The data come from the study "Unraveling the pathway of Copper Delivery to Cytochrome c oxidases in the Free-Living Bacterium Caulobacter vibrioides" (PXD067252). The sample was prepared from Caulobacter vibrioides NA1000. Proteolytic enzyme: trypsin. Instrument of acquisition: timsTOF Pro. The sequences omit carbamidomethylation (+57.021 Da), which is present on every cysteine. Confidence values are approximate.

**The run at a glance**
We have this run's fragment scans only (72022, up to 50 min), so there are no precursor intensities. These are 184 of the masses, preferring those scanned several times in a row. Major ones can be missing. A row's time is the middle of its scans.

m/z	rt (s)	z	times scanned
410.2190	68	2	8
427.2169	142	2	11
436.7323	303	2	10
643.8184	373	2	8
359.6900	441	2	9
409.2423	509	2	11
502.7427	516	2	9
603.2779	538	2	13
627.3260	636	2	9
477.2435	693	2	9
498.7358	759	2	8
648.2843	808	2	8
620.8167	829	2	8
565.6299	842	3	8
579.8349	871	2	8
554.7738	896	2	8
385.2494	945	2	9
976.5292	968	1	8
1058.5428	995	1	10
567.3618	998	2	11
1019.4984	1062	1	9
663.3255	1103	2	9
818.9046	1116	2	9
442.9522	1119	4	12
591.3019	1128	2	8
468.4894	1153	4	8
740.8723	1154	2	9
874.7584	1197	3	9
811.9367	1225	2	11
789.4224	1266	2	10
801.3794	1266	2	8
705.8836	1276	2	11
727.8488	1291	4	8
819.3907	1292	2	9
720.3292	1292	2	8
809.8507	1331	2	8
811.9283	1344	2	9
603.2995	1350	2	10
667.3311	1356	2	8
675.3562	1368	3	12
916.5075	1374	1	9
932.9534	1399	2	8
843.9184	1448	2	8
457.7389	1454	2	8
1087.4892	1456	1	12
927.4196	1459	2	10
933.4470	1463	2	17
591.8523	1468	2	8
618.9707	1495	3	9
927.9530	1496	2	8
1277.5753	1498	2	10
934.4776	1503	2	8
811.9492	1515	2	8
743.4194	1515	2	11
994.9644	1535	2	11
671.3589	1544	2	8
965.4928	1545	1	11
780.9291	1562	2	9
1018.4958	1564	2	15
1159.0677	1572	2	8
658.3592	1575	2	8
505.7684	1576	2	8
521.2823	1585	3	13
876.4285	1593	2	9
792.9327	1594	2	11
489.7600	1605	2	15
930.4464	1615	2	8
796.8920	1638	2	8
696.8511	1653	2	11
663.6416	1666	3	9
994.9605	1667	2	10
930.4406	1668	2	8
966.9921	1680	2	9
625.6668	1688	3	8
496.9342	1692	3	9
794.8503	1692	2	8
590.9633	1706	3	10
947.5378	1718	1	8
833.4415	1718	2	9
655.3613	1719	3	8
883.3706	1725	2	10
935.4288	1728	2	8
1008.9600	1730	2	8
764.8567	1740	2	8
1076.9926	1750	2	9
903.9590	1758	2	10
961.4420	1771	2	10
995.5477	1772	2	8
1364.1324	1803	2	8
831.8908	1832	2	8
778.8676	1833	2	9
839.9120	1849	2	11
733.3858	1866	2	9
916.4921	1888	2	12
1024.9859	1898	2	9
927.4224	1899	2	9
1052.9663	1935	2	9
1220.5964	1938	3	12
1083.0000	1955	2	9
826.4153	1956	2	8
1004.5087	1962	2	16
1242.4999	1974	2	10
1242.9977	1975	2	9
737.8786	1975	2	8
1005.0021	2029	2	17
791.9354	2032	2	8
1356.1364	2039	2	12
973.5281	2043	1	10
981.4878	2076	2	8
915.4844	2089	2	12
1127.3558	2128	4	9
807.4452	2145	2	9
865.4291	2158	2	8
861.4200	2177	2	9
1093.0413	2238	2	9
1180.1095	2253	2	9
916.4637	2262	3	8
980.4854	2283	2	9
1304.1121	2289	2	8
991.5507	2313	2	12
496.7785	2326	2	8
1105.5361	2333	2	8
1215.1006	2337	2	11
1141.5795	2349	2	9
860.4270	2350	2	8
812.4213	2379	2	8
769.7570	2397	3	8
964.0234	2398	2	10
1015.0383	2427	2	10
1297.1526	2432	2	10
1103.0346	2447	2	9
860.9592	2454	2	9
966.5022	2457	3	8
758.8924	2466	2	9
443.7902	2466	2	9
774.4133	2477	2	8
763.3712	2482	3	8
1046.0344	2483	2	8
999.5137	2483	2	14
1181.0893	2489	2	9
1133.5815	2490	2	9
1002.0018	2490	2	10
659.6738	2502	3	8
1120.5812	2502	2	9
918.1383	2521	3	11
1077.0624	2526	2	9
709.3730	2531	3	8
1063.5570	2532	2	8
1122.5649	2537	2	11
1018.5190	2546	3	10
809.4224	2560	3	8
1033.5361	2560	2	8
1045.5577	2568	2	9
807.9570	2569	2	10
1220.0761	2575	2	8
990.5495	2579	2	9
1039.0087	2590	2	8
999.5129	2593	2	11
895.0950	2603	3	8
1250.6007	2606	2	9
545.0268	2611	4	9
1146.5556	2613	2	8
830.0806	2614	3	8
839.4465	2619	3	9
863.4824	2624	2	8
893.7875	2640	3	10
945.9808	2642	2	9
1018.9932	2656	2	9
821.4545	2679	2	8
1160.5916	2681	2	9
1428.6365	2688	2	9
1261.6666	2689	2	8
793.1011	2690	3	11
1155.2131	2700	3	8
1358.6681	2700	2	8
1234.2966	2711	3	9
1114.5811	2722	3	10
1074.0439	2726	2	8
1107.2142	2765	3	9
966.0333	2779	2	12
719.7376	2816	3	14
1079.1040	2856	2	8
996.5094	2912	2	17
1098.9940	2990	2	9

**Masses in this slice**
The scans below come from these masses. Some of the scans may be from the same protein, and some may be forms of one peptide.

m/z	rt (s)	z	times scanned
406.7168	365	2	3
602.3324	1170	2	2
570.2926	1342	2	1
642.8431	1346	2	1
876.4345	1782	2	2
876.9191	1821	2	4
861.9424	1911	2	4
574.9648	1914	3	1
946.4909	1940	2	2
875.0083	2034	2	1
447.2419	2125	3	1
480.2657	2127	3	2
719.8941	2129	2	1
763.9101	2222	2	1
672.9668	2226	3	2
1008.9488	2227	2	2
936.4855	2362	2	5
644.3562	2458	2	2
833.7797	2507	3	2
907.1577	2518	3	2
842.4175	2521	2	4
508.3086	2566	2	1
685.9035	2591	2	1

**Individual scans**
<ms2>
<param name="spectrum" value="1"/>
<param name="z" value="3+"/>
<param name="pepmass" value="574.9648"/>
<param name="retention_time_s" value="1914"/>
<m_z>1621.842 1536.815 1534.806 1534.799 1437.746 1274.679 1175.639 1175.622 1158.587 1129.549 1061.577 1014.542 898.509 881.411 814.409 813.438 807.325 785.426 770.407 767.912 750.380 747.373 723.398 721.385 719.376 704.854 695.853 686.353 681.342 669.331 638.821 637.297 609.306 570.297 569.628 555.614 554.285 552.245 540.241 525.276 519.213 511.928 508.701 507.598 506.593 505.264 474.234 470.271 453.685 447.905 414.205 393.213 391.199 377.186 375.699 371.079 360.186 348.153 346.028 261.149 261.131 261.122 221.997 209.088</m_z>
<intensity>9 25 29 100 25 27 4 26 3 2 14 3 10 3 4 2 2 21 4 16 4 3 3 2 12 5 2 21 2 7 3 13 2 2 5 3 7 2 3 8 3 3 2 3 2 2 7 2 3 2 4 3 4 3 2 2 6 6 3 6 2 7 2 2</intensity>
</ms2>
Labelled peaks: int. PY 261.122, int. SPY 348.153, int. NYL 391.199, y7^2+ 393.213, int. PYVN 474.234, int. YVNY 540.241, int. PYVNY 637.297, y6-NH3 669.331, y6 686.353, y12^2+ 719.376, int. PYVNYL 750.380, y13^2+ 767.912, y7 785.426, y8 898.509, y9 1061.577, y10-NH3 1158.587, y10 1175.622, y11 1274.679, y12 1437.746, y13 1534.799, y14 1621.842
Best candidate: TSPYVNYLVGRPDNK
Match probability: 0.99

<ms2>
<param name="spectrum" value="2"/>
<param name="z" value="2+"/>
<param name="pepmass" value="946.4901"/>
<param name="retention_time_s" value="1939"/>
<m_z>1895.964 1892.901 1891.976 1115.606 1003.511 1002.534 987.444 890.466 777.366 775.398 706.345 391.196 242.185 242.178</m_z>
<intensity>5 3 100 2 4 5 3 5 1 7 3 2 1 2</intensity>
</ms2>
Labelled peaks: b2 242.185, b6 706.345, y7 775.398, b7 777.366, b8 890.466, y10 1002.534, y11 1115.606, parent 1891.976
Best candidate: LKAYDDAIGGLPETTATR
Match probability: 0.90

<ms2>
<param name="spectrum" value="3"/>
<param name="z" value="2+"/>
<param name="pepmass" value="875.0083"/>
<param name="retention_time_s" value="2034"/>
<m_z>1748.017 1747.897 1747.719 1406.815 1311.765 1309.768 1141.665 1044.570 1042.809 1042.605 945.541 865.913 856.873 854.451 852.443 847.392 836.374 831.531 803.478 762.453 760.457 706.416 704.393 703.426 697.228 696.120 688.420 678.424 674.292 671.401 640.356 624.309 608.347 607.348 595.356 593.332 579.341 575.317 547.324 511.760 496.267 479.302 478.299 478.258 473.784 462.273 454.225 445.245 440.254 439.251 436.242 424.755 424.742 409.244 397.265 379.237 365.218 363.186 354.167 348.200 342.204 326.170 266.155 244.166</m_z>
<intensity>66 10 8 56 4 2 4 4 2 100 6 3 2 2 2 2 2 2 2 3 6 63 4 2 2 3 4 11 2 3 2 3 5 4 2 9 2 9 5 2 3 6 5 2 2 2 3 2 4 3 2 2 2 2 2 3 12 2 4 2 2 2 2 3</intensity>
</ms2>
Labelled peaks: none
Best candidate: no peptide assigned
A peptide near this m/z would explain some peaks: IDLPPAVPPPPNAPKPK/2 at m/z 874.51, with y2 244.166, b3 342.204, b6 607.348, b7 706.416, y10 1042.605, y13 1309.768, y14 1406.815

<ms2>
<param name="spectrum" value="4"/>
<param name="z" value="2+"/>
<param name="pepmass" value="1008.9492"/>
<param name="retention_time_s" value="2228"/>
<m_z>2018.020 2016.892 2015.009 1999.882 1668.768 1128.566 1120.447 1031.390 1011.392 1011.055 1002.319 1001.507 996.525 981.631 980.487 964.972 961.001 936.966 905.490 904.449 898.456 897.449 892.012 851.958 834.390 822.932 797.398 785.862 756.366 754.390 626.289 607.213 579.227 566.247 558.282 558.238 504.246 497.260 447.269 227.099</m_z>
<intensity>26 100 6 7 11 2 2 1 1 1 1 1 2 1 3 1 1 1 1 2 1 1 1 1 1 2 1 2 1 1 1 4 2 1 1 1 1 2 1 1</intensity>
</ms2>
Labelled peaks: y4 497.260, a5 579.227, b5 607.213, y14^2+ 785.862, y15^2+ 834.390, y8 897.449, y9 996.525, b10 1120.447, parent 2016.892
Best candidate: YGEPCPDAMVESALNHAR
Match probability: 0.90

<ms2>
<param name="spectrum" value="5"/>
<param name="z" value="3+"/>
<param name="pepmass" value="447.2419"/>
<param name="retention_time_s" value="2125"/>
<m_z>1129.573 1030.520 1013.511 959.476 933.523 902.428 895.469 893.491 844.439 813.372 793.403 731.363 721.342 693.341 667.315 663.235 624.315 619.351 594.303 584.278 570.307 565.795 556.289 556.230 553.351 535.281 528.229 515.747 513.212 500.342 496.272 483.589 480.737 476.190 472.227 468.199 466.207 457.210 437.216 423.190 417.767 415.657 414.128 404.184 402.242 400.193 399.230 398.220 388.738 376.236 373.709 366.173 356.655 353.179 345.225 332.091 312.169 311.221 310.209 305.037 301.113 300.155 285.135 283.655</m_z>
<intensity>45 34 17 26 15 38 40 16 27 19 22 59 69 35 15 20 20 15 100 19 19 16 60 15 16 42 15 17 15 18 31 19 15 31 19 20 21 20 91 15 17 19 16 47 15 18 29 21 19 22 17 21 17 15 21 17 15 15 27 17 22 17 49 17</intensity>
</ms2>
Labelled peaks: int. ADI 300.155, b3 310.209, b7^2+ 373.709, int. IHF 398.220, int. ADIH 437.216, b5 496.272, y9-H2O^2+ 556.289, y4 594.303, y5 731.363, y6 844.439, b8 893.491, y7 959.476, y8 1030.520, y9 1129.573
Best candidate: PLVADIHFHYK
Match probability: 0.99

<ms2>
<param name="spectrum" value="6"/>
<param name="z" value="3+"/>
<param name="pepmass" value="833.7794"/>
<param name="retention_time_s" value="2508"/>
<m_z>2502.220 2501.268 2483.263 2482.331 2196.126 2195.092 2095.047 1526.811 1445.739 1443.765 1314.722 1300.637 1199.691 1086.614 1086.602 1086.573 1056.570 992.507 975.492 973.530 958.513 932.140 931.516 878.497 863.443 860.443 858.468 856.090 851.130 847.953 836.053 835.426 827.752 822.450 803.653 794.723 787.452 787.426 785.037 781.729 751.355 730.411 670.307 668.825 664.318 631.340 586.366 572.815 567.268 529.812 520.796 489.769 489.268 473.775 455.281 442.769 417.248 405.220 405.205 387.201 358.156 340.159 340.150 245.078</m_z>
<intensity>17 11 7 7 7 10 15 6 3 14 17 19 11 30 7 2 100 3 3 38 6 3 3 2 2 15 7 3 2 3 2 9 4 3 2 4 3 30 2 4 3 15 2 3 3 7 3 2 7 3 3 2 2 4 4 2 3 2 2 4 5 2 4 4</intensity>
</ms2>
Labelled peaks: int. DE 245.078, y3 417.248, b5 567.268, y5 631.340, b6 664.318, y6 730.411, y7 787.426, b16-H2O^2+ 847.953, y8 858.468, b8 860.443, y18-NH3^2+ 958.513, b9 973.530, b19^2+ 992.507, y10 1056.570, b10 1086.614, b11 1199.691, y12 1300.637, b12 1314.722, b13 1443.765, y14 1526.811, b21-NH3 2195.092
Best candidate: AMVHQPPVLILDEPTAGVDVELR
Match probability: 0.99

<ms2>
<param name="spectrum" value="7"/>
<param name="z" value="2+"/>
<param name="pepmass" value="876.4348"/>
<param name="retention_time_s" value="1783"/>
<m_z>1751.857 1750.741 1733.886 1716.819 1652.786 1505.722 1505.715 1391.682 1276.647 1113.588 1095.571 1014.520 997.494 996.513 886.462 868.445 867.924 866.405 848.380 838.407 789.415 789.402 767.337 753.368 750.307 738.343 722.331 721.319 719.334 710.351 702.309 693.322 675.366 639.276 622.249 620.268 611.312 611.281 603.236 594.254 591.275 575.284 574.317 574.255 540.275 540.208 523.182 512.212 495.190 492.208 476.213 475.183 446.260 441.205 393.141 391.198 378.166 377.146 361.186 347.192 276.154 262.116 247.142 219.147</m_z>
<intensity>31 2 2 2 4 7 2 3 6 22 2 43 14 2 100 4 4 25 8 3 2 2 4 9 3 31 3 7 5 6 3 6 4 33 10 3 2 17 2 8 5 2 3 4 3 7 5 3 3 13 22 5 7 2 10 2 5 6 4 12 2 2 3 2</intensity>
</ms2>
Labelled peaks: a2 219.147, b2 247.142, int. FN 262.116, y2 276.154, y3 347.192, b3 361.186, int. FND 377.146, int. DYV 378.166, int. YVQ 391.198, int. NDY 393.141, int. QPNT 441.205, y4 446.260, b4 476.213, int. NDYV 492.208, int. FNDY 540.208, int. PNTQV 540.275, y5 574.317, a5 611.281, int. PNTQVA 611.312, b5-NH3 622.249, b5 639.276, y6 675.366, a6 710.351, b6-NH3 721.319, b6 738.343, y13^2+ 753.368, y7 789.415, a7 838.407, b7 866.405, parent-NH3^2+ 867.924, y8-H2O 868.445, y8 886.462, y9-H2O 996.513, y9-NH3 997.494, y9 1014.520, y10-H2O 1095.571, y10 1113.588, y11 1276.647, y12 1391.682, y13 1505.722, y14 1652.786, parent 1751.857
Best candidate: VFNDYVQPNTQVAEK
Match probability: 0.99

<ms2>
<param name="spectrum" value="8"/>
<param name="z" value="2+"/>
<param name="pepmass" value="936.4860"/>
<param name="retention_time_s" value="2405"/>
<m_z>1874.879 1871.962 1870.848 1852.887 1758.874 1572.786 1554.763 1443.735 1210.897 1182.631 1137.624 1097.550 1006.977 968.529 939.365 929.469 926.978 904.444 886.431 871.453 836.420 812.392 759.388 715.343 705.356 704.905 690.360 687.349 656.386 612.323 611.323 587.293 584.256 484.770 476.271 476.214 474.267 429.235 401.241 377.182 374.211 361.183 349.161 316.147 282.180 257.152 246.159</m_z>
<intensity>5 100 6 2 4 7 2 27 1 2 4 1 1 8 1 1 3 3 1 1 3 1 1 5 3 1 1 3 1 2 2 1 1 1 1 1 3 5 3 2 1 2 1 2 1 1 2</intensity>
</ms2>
Labelled peaks: y2 246.159, b3-H2O 282.180, y3 361.183, a4 401.241, b4 429.235, y4 474.267, int. PYSGA 476.214, y8^2+ 484.770, y5 611.323, y15^2+ 836.420, b9-H2O 886.431, b9 904.444, y8 968.529, y13 1443.735, y14-H2O 1554.763, y14 1572.786, y16 1758.874, parent 1871.962
Best candidate: LSVEPYSGAPLFHLDAR
Match probability: 0.99

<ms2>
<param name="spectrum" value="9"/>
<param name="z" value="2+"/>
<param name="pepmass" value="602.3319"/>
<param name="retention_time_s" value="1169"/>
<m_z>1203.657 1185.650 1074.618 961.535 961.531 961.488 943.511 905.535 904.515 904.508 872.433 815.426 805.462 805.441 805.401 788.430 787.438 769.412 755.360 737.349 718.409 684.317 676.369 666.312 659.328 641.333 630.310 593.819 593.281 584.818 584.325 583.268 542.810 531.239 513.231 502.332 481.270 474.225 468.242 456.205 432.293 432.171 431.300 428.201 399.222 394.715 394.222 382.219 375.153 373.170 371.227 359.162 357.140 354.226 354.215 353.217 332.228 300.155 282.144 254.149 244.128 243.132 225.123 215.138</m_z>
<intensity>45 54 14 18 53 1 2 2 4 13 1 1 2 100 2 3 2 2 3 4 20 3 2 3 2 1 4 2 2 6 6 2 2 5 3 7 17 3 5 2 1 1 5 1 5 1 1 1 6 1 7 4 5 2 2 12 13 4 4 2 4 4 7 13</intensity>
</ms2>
Labelled peaks: a2 215.138, b2-H2O 225.123, b2 243.132, int. GVS 244.128, b3-H2O 282.144, b3 300.155, y3 332.228, a4 371.227, int. SDTA 375.153, y8-H2O^2+ 394.222, y8-NH3^2+ 394.715, b4 399.222, y4 431.300, b5-H2O 468.242, y10^2+ 481.270, y5 502.332, b6-H2O 583.268, parent-NH3^2+ 593.819, b7-H2O 684.317, y7 718.409, b8-H2O 755.360, y8-H2O 787.438, y8 805.441, b9 872.433, y9 904.508, y10-H2O 943.511, y10 961.531, y11 1074.618, parent 1203.657
Best candidate: EIGVSDTAVGKK
Match probability: 0.99

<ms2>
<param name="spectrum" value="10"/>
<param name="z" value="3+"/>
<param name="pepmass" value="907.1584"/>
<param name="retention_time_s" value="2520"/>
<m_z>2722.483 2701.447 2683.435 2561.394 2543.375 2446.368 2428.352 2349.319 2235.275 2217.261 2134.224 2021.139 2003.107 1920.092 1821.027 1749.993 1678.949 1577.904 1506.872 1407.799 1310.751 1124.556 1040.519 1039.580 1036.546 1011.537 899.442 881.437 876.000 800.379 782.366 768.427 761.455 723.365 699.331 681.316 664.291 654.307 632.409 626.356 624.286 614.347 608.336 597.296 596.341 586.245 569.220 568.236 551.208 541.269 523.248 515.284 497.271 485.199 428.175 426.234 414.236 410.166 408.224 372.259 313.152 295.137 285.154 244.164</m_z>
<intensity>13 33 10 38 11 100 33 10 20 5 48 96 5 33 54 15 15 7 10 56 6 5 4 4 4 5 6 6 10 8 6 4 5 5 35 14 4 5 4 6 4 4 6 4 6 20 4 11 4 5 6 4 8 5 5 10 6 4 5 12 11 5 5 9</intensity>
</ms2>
Labelled peaks: y2 244.164, int. PNT-H2O 295.137, int. PNT 313.152, y3 372.259, int. PNTL 426.234, int. DPNT 428.175, b5 485.199, b6-H2O 568.236, b6-NH3 569.220, b6 586.245, y5 632.409, b7-H2O 681.316, b7 699.331, y6 761.455, b8-H2O 782.366, b8 800.379, b9-H2O 881.437, b9 899.442, b12-H2O 1124.556, y11 1310.751, y12 1407.799, y13 1506.872, y14 1577.904, y15 1678.949, y16 1749.993, y17 1821.027, y18 1920.092, y19 2021.139, y20 2134.224, y21-H2O 2217.261, y21 2235.275, y22 2349.319, y23-H2O 2428.352, y23 2446.368, y24-H2O 2543.375, y24 2561.394
Best candidate: ASDPNTLTVAATAVPHAEVLEFIKPK
Match probability: 0.99

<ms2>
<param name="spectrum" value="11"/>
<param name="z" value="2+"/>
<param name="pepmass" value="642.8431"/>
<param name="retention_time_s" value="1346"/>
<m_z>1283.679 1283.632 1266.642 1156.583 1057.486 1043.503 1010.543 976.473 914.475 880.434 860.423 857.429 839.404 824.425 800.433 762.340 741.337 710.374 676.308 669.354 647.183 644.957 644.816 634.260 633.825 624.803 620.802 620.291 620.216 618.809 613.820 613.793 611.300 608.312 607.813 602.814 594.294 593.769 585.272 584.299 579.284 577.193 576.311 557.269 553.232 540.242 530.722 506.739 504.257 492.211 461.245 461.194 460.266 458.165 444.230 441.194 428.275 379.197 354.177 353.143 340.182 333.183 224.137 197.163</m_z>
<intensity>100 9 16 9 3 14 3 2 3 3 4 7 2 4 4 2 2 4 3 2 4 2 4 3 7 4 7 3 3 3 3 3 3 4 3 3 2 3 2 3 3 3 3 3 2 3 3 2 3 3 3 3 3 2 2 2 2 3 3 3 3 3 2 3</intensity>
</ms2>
Labelled peaks: y3 333.183, b3-NH3 340.182, b7 710.374, y8 857.429, y10 1043.503, y11 1156.583
Best candidate: KIDAPNALEGEK
Match probability: 0.90

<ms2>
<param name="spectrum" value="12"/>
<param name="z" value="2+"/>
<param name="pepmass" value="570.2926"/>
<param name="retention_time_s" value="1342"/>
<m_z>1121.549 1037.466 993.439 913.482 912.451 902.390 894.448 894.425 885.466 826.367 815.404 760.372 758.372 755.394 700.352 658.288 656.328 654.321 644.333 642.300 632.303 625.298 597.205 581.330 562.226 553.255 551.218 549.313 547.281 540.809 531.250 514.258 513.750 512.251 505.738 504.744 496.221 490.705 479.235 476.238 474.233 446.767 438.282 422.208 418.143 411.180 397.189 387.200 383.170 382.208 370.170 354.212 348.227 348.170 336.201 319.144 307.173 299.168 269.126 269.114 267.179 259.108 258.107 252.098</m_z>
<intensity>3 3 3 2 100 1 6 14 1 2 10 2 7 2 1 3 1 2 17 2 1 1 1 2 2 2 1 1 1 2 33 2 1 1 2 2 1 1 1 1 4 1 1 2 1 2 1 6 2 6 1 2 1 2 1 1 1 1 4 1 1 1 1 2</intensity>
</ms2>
Labelled peaks: int. NPG 269.126, b3-H2O 307.173, a4 354.212, y3-NH3 370.170, b4 382.208, y3 387.200, y4 474.233, y10-H2O^2+ 504.744, y10^2+ 513.750, y5 531.250, y6 644.333, y7 758.372, y8 815.404, y9-H2O 894.448, y9 912.451
Best candidate: INPGNIGSPDR
Match probability: 0.99

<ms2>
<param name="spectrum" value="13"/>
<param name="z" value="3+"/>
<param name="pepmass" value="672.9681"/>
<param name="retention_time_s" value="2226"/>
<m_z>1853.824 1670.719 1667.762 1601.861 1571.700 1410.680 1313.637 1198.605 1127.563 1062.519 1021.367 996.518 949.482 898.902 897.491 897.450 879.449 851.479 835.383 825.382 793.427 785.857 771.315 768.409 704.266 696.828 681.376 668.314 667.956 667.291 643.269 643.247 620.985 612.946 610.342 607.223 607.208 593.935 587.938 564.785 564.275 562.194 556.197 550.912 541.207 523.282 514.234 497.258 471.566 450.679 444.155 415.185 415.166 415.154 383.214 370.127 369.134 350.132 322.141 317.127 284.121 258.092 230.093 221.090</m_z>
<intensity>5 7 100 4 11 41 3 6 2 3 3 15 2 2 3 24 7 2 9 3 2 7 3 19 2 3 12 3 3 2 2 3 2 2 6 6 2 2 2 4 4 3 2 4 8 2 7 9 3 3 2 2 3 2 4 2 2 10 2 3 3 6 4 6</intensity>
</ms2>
Same neutral mass as scan 4, in a different charge state and at about the same time. The peaks in common include that scan's b5, y4, y8, y9 and y14^2+.
Labelled peaks: b2 221.090, int. PC-CO 230.093, int. PC 258.092, int. GEP 284.121, a3 322.141, b3 350.132, y3 383.214, int. PDAM 415.166, int. GEPC 444.155, y4 497.258, int. PDAMV 514.234, int. PCPDA 541.207, y10^2+ 564.275, b5 607.223, y5 610.342, int. PDAMVE 643.269, parent-NH3^3+ 667.291, y6 681.376, y13-H2O^2+ 696.828, b6 704.266, y7 768.409, y14^2+ 785.857, y15-H2O^2+ 825.382, y8-H2O 879.449, y8 897.450, y16^2+ 898.902, y9 996.518, b9 1021.367, y10 1127.563, y11 1198.605, y12 1313.637, y13 1410.680, y15 1667.762, y17 1853.824
Best candidate: YGEPCPDAMVESALNHAR
Match probability: 0.99

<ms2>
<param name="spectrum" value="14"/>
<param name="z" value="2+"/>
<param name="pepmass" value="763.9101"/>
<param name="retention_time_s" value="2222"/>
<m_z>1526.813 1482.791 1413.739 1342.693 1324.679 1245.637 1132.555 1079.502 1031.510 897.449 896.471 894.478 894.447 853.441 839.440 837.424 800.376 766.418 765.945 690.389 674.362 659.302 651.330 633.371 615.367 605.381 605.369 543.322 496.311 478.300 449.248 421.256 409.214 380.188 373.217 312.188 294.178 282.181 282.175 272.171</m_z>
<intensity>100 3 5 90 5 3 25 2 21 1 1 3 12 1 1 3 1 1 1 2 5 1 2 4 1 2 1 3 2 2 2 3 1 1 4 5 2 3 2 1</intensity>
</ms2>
Labelled peaks: none
Best candidate: unknown

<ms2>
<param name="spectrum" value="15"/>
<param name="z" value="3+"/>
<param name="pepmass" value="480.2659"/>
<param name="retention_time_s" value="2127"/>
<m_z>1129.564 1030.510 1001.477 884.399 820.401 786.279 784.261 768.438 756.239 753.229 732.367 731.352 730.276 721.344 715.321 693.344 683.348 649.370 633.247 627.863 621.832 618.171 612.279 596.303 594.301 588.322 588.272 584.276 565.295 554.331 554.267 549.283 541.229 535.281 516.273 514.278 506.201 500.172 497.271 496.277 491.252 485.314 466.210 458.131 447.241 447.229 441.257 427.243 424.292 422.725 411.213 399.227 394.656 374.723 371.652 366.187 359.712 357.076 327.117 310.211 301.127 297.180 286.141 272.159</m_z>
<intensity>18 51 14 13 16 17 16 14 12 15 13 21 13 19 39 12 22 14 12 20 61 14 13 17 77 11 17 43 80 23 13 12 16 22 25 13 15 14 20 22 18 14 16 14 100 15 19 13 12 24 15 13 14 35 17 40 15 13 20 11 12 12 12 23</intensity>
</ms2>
Relative to scan 5, the neutral mass is about 99.07 Da heavier. Recurring here: that scan's y4, y5, y8 and y9.
Labelled peaks: b3 310.211, y5^2+ 366.187, y6^2+ 422.725, y3 447.241, int. PLVAD 496.277, y9^2+ 565.295, y4 594.301, y10^2+ 621.832, y5 731.352, y8 1030.510, y9 1129.564
Best candidate: VPLVADIHFHYK
Match probability: 0.99

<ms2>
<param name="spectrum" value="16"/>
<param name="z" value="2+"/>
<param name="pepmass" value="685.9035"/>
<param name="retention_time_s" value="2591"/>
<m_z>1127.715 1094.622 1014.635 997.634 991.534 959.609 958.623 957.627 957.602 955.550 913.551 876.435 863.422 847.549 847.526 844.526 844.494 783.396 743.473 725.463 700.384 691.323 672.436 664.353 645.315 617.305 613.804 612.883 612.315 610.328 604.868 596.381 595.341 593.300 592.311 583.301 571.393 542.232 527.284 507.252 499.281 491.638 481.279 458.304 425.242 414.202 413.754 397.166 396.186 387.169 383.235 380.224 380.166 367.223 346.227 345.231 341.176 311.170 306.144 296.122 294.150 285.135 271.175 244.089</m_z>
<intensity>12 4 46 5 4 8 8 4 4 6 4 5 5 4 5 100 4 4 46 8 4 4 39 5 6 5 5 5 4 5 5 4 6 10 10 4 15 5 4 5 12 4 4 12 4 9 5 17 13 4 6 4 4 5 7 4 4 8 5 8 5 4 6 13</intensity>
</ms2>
Labelled peaks: b2 244.089, y2-NH3 271.175, y3 345.231, b4-H2O 396.186, b4-NH3 397.166, y8-H2O^2+ 413.754, b4 414.202, y4 458.304, b5 527.284, y5 571.393, b6-H2O 610.328, y6 672.436, y7-H2O 725.463, y7 743.473, b8-NH3 783.396, y8 844.526, y9 957.602, y10 1014.635, y11 1127.715
Best candidate: ENLGLTATLIGLR
Match probability: 0.99

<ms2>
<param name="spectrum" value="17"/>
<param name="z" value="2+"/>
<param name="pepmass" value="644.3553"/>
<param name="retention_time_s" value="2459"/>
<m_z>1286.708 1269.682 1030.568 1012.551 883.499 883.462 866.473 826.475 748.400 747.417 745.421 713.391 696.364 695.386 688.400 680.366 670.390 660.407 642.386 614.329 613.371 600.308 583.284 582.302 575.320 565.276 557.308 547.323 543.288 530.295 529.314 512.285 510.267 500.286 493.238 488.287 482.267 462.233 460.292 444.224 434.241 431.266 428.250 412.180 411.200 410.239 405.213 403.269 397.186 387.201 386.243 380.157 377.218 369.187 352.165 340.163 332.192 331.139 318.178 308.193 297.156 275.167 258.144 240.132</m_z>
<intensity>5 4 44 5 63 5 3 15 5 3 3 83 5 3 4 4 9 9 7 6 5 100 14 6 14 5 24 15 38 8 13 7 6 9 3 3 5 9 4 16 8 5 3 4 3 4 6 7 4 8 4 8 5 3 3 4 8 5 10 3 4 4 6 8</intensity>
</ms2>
Labelled peaks: b3-H2O 240.132, b3 258.144, y3 275.167, int. IFG 318.178, y4 332.192, int. PNGA 340.163, a4 377.218, b4-H2O 387.201, b4 405.213, int. IFGL 431.266, a5 434.241, b5-H2O 444.224, b5 462.233, y6 543.288, a6 547.323, b6-H2O 557.308, b6 575.320, y7-NH3 583.284, y7 600.308, a7 660.407, b7-H2O 670.390, b7 688.400, y8-NH3 696.364, y8 713.391, b8 745.421, y9 826.475, y10-NH3 866.473, y10 883.499, y11 1030.568
Best candidate: GSIFGLLGPNGAGK
Match probability: 0.99

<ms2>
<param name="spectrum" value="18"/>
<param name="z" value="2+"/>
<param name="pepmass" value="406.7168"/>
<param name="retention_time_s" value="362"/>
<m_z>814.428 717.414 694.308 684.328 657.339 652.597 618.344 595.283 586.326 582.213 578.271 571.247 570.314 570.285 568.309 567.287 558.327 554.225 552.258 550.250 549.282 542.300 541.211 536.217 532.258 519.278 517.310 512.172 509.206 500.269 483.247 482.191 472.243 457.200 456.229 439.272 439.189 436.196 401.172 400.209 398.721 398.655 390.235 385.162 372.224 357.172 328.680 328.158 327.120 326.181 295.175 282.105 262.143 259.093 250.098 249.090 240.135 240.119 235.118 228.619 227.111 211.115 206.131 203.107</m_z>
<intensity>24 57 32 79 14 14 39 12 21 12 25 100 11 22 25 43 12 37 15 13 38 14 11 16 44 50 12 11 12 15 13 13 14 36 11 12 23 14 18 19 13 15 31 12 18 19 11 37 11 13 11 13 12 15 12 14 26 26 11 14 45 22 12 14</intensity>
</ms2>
Labelled peaks: y2 227.111, y3 328.158, int. LNE 357.172, y4-H2O 439.189, y4 457.200, y5-NH3 554.225, b5-H2O 568.309, y5 571.247, b5 586.326, y6 684.328
Best candidate: KLNETHA
Match probability: 0.98

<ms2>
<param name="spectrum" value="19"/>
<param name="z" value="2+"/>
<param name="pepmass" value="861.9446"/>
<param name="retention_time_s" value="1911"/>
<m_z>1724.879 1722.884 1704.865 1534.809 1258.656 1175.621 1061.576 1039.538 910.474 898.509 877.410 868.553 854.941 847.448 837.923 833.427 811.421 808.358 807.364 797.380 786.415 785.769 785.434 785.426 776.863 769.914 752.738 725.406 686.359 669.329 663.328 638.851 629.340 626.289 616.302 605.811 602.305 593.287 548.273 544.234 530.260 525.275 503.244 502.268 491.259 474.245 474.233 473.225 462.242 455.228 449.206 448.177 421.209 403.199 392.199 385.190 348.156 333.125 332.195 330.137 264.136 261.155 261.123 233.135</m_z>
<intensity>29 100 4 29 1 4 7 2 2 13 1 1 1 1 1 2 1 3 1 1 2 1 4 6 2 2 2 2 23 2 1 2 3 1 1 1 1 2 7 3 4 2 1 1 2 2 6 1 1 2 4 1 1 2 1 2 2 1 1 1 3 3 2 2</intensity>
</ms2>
The same neutral mass as scan 1, in a different charge state and at about the same time. The peaks in common include scan 1's y6, y7, y8, y9, y10 and y13.
Labelled peaks: y2 261.155, int. SPY 348.156, a4 421.209, b4 449.206, y4-H2O 455.228, int. PYVN 474.233, b5-H2O 530.260, b5 548.273, y5 629.340, y6-NH3 669.329, y6 686.359, y7 785.426, b7-H2O 807.364, b7-NH3 808.358, y14^2+ 811.421, y8 898.509, y9 1061.576, y10 1175.621, y13 1534.809, parent 1722.884
Best candidate: TSPYVNYLVGRPDNK
Match probability: 0.99

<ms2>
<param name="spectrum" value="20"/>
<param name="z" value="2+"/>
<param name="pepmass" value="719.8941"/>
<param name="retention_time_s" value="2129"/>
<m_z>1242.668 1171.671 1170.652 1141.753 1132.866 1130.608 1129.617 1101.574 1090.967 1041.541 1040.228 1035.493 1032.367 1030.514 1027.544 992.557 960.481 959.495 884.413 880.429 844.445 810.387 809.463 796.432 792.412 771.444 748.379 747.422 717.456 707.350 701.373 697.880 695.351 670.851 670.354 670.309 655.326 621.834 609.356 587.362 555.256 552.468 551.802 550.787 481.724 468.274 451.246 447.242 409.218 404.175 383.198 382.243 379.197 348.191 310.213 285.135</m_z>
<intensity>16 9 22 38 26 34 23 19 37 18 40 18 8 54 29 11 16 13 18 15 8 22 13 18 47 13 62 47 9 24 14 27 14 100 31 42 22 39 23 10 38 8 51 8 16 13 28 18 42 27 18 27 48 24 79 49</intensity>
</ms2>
Same neutral mass as scan 15, in a different charge state and at about the same time. The peaks in common include that scan's b3, y3, y8 and y10^2+.
Labelled peaks: b3 310.213, y3 447.242, y10^2+ 621.834, y11^2+ 670.354, y6 844.445, b9 992.557, y8 1030.514, b10 1129.617, y10 1242.668
Best candidate: VPLVADIHFHYK
Match probability: 0.99

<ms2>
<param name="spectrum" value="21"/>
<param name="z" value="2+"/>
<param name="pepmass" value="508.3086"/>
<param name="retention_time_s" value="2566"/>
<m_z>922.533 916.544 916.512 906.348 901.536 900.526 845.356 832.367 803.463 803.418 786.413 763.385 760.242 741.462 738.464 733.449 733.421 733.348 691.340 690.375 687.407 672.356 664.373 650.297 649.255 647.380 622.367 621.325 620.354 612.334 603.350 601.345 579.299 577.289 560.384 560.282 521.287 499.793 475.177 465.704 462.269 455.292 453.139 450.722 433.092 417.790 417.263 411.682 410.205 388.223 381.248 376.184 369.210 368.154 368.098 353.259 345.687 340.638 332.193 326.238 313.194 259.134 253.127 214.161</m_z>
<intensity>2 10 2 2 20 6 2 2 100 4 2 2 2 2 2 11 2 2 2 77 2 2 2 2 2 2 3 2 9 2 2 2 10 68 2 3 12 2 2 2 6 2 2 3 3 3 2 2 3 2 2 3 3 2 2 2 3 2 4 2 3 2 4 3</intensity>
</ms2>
Labelled peaks: b3 326.238, y5^2+ 345.687, parent-NH3^2+ 499.793, y5-H2O 672.356, y5 690.375, y6-NH3 786.413, y6 803.463, y7 916.544
Best candidate: VIIPFDRR
Match probability: 0.35

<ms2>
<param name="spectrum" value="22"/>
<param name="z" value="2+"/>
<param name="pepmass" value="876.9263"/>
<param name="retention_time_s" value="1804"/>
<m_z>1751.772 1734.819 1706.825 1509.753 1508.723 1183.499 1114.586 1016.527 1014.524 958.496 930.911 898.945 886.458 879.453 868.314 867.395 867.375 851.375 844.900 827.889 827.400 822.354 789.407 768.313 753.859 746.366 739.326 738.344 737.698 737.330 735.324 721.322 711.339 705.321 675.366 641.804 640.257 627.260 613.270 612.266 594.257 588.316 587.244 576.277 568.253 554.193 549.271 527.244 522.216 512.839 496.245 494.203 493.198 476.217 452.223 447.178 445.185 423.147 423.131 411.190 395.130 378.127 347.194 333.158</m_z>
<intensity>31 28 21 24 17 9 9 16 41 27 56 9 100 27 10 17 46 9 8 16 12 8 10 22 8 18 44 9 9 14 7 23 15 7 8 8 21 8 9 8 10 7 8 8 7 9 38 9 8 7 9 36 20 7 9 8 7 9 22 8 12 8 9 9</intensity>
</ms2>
Against scan 7, this peptide measures about 0.98 Da heavier. Shared peaks include that scan's y3, y6, y7, y8 and y9. Shifted by that mass, divided by the ion's charge: scan 7's b5 to 640.257, b6 to 739.326, b7 to 867.395, y13^2+ to 753.859.
Labelled peaks: y3 347.194, int. FN[+0.9840]D 378.127, a5 612.266, b5 640.257, y6 675.366, a6 711.339, b6-H2O 721.322, b6 739.326, y13^2+ 753.859, y7 789.407, y14^2+ 827.400, b7 867.395, y8 886.458, y9 1014.524
Best candidate: VFN[+0.9840]DYVQPNTQVAEK
Match probability: 0.75

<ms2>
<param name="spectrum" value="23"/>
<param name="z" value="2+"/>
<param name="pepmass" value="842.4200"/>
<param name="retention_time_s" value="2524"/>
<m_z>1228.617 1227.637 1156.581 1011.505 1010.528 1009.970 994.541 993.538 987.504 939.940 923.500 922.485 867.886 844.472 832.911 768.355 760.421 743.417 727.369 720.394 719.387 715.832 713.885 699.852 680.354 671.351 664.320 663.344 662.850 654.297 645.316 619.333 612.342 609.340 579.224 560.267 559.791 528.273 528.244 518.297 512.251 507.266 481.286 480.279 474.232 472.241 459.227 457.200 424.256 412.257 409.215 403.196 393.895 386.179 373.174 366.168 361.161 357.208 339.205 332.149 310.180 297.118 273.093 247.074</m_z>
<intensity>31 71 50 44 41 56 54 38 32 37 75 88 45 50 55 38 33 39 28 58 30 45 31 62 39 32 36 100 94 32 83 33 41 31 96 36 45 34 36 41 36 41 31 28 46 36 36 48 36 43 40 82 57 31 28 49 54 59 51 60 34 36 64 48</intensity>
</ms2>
Labelled peaks: b2 247.074, y2 310.180, int. PAYA 403.196, y4 480.279, b5 528.244, y12^2+ 662.850, y6-NH3 663.344, y6 680.354, y13^2+ 719.387, y8 922.485, y9 993.538, y10 1156.581, y11 1227.637
Best candidate: MDLPAYAIEAEGLYK
Match probability: 0.99

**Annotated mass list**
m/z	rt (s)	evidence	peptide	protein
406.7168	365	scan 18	KLNETHA	ADP-ribosylglycohydrolase (A0A0H3C947)
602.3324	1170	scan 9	EIGVSDTAVGKK	Ubiquinol-cytochrome C reductase chaperone (A0A0H3C9C4)
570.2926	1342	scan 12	INPGNIGSPDR	ispG
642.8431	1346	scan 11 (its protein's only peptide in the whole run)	KIDAPNALEGEK	Uncharacterized protein (A0A0H3CBG1) (rests on one peptide)
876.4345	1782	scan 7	VFNDYVQPNTQVAEK	Lipoprotein (A0A0H3CD03)
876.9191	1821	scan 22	VFN[+0.9840]DYVQPNTQVAEK (uncertain)	Lipoprotein (A0A0H3CD03), if the peptide is right
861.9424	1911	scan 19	TSPYVNYLVGRPDNK	Lipoprotein (A0A0H3CD03)
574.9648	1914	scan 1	TSPYVNYLVGRPDNK	Lipoprotein (A0A0H3CD03)
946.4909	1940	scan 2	LKAYDDAIGGLPETTATR	Ubiquinol-cytochrome C reductase chaperone (A0A0H3C9C4)
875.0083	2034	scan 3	no label	-
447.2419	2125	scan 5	PLVADIHFHYK	ispG
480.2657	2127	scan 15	VPLVADIHFHYK	ispG
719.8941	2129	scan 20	VPLVADIHFHYK	ispG
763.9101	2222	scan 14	no label	-
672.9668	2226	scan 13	YGEPCPDAMVESALNHAR	ispG
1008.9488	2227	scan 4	YGEPCPDAMVESALNHAR	ispG
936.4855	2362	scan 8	LSVEPYSGAPLFHLDAR	Phosphoserine phosphatase (A0A0H3CE17)
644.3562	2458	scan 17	GSIFGLLGPNGAGK	ABC transporter ATP-binding protein (A0A0H3C4N4)
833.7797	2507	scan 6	AMVHQPPVLILDEPTAGVDVELR	ABC transporter ATP-binding protein (A0A0H3C4N4)
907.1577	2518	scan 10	ASDPNTLTVAATAVPHAEVLEFIKPK	Lipoprotein (A0A0H3CD03)
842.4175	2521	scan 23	MDLPAYAIEAEGLYK	ABC transporter ATP-binding protein (A0A0H3C4N4)
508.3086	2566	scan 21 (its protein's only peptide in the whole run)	VIIPFDRR (only a guess)	Uncharacterized protein (A0A0H3CE77), if the peptide is right (rests on one peptide)
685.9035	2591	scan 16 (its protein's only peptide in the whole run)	ENLGLTATLIGLR	ABC transporter ATP-binding cassette domain protein (A0A0H3CCZ3) (rests on one peptide)

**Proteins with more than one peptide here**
- Scans 1, 7, 10 and 19: 3 peptides of Lipoprotein (CCNA_02747, A0A0H3CD03). These scans cover residues 29-54, 66-80 and 223-237 of its 270 residues. Scan 22 may belong here too.
- Scans 2 and 9: 2 peptides of Ubiquinol-cytochrome C reductase chaperone (CCNA_01429, A0A0H3C9C4). These scans cover residues 88-99 and 111-128 of its 176 residues.
- Scans 4, 5, 12, 13, 15 and 20: 4 peptides of 4-hydroxy-3-methylbut-2-en-1-yl diphosphate synthase (flavodoxin) (ispG, Q9A9W0). These scans cover residues 88-99, 114-124 and 156-173 of its 383 residues.
- Scans 6, 17 and 23: 3 peptides of ABC transporter ATP-binding protein (CCNA_00188, A0A0H3C4N4). These scans cover residues 1-15, 39-52 and 156-178 of its 320 residues.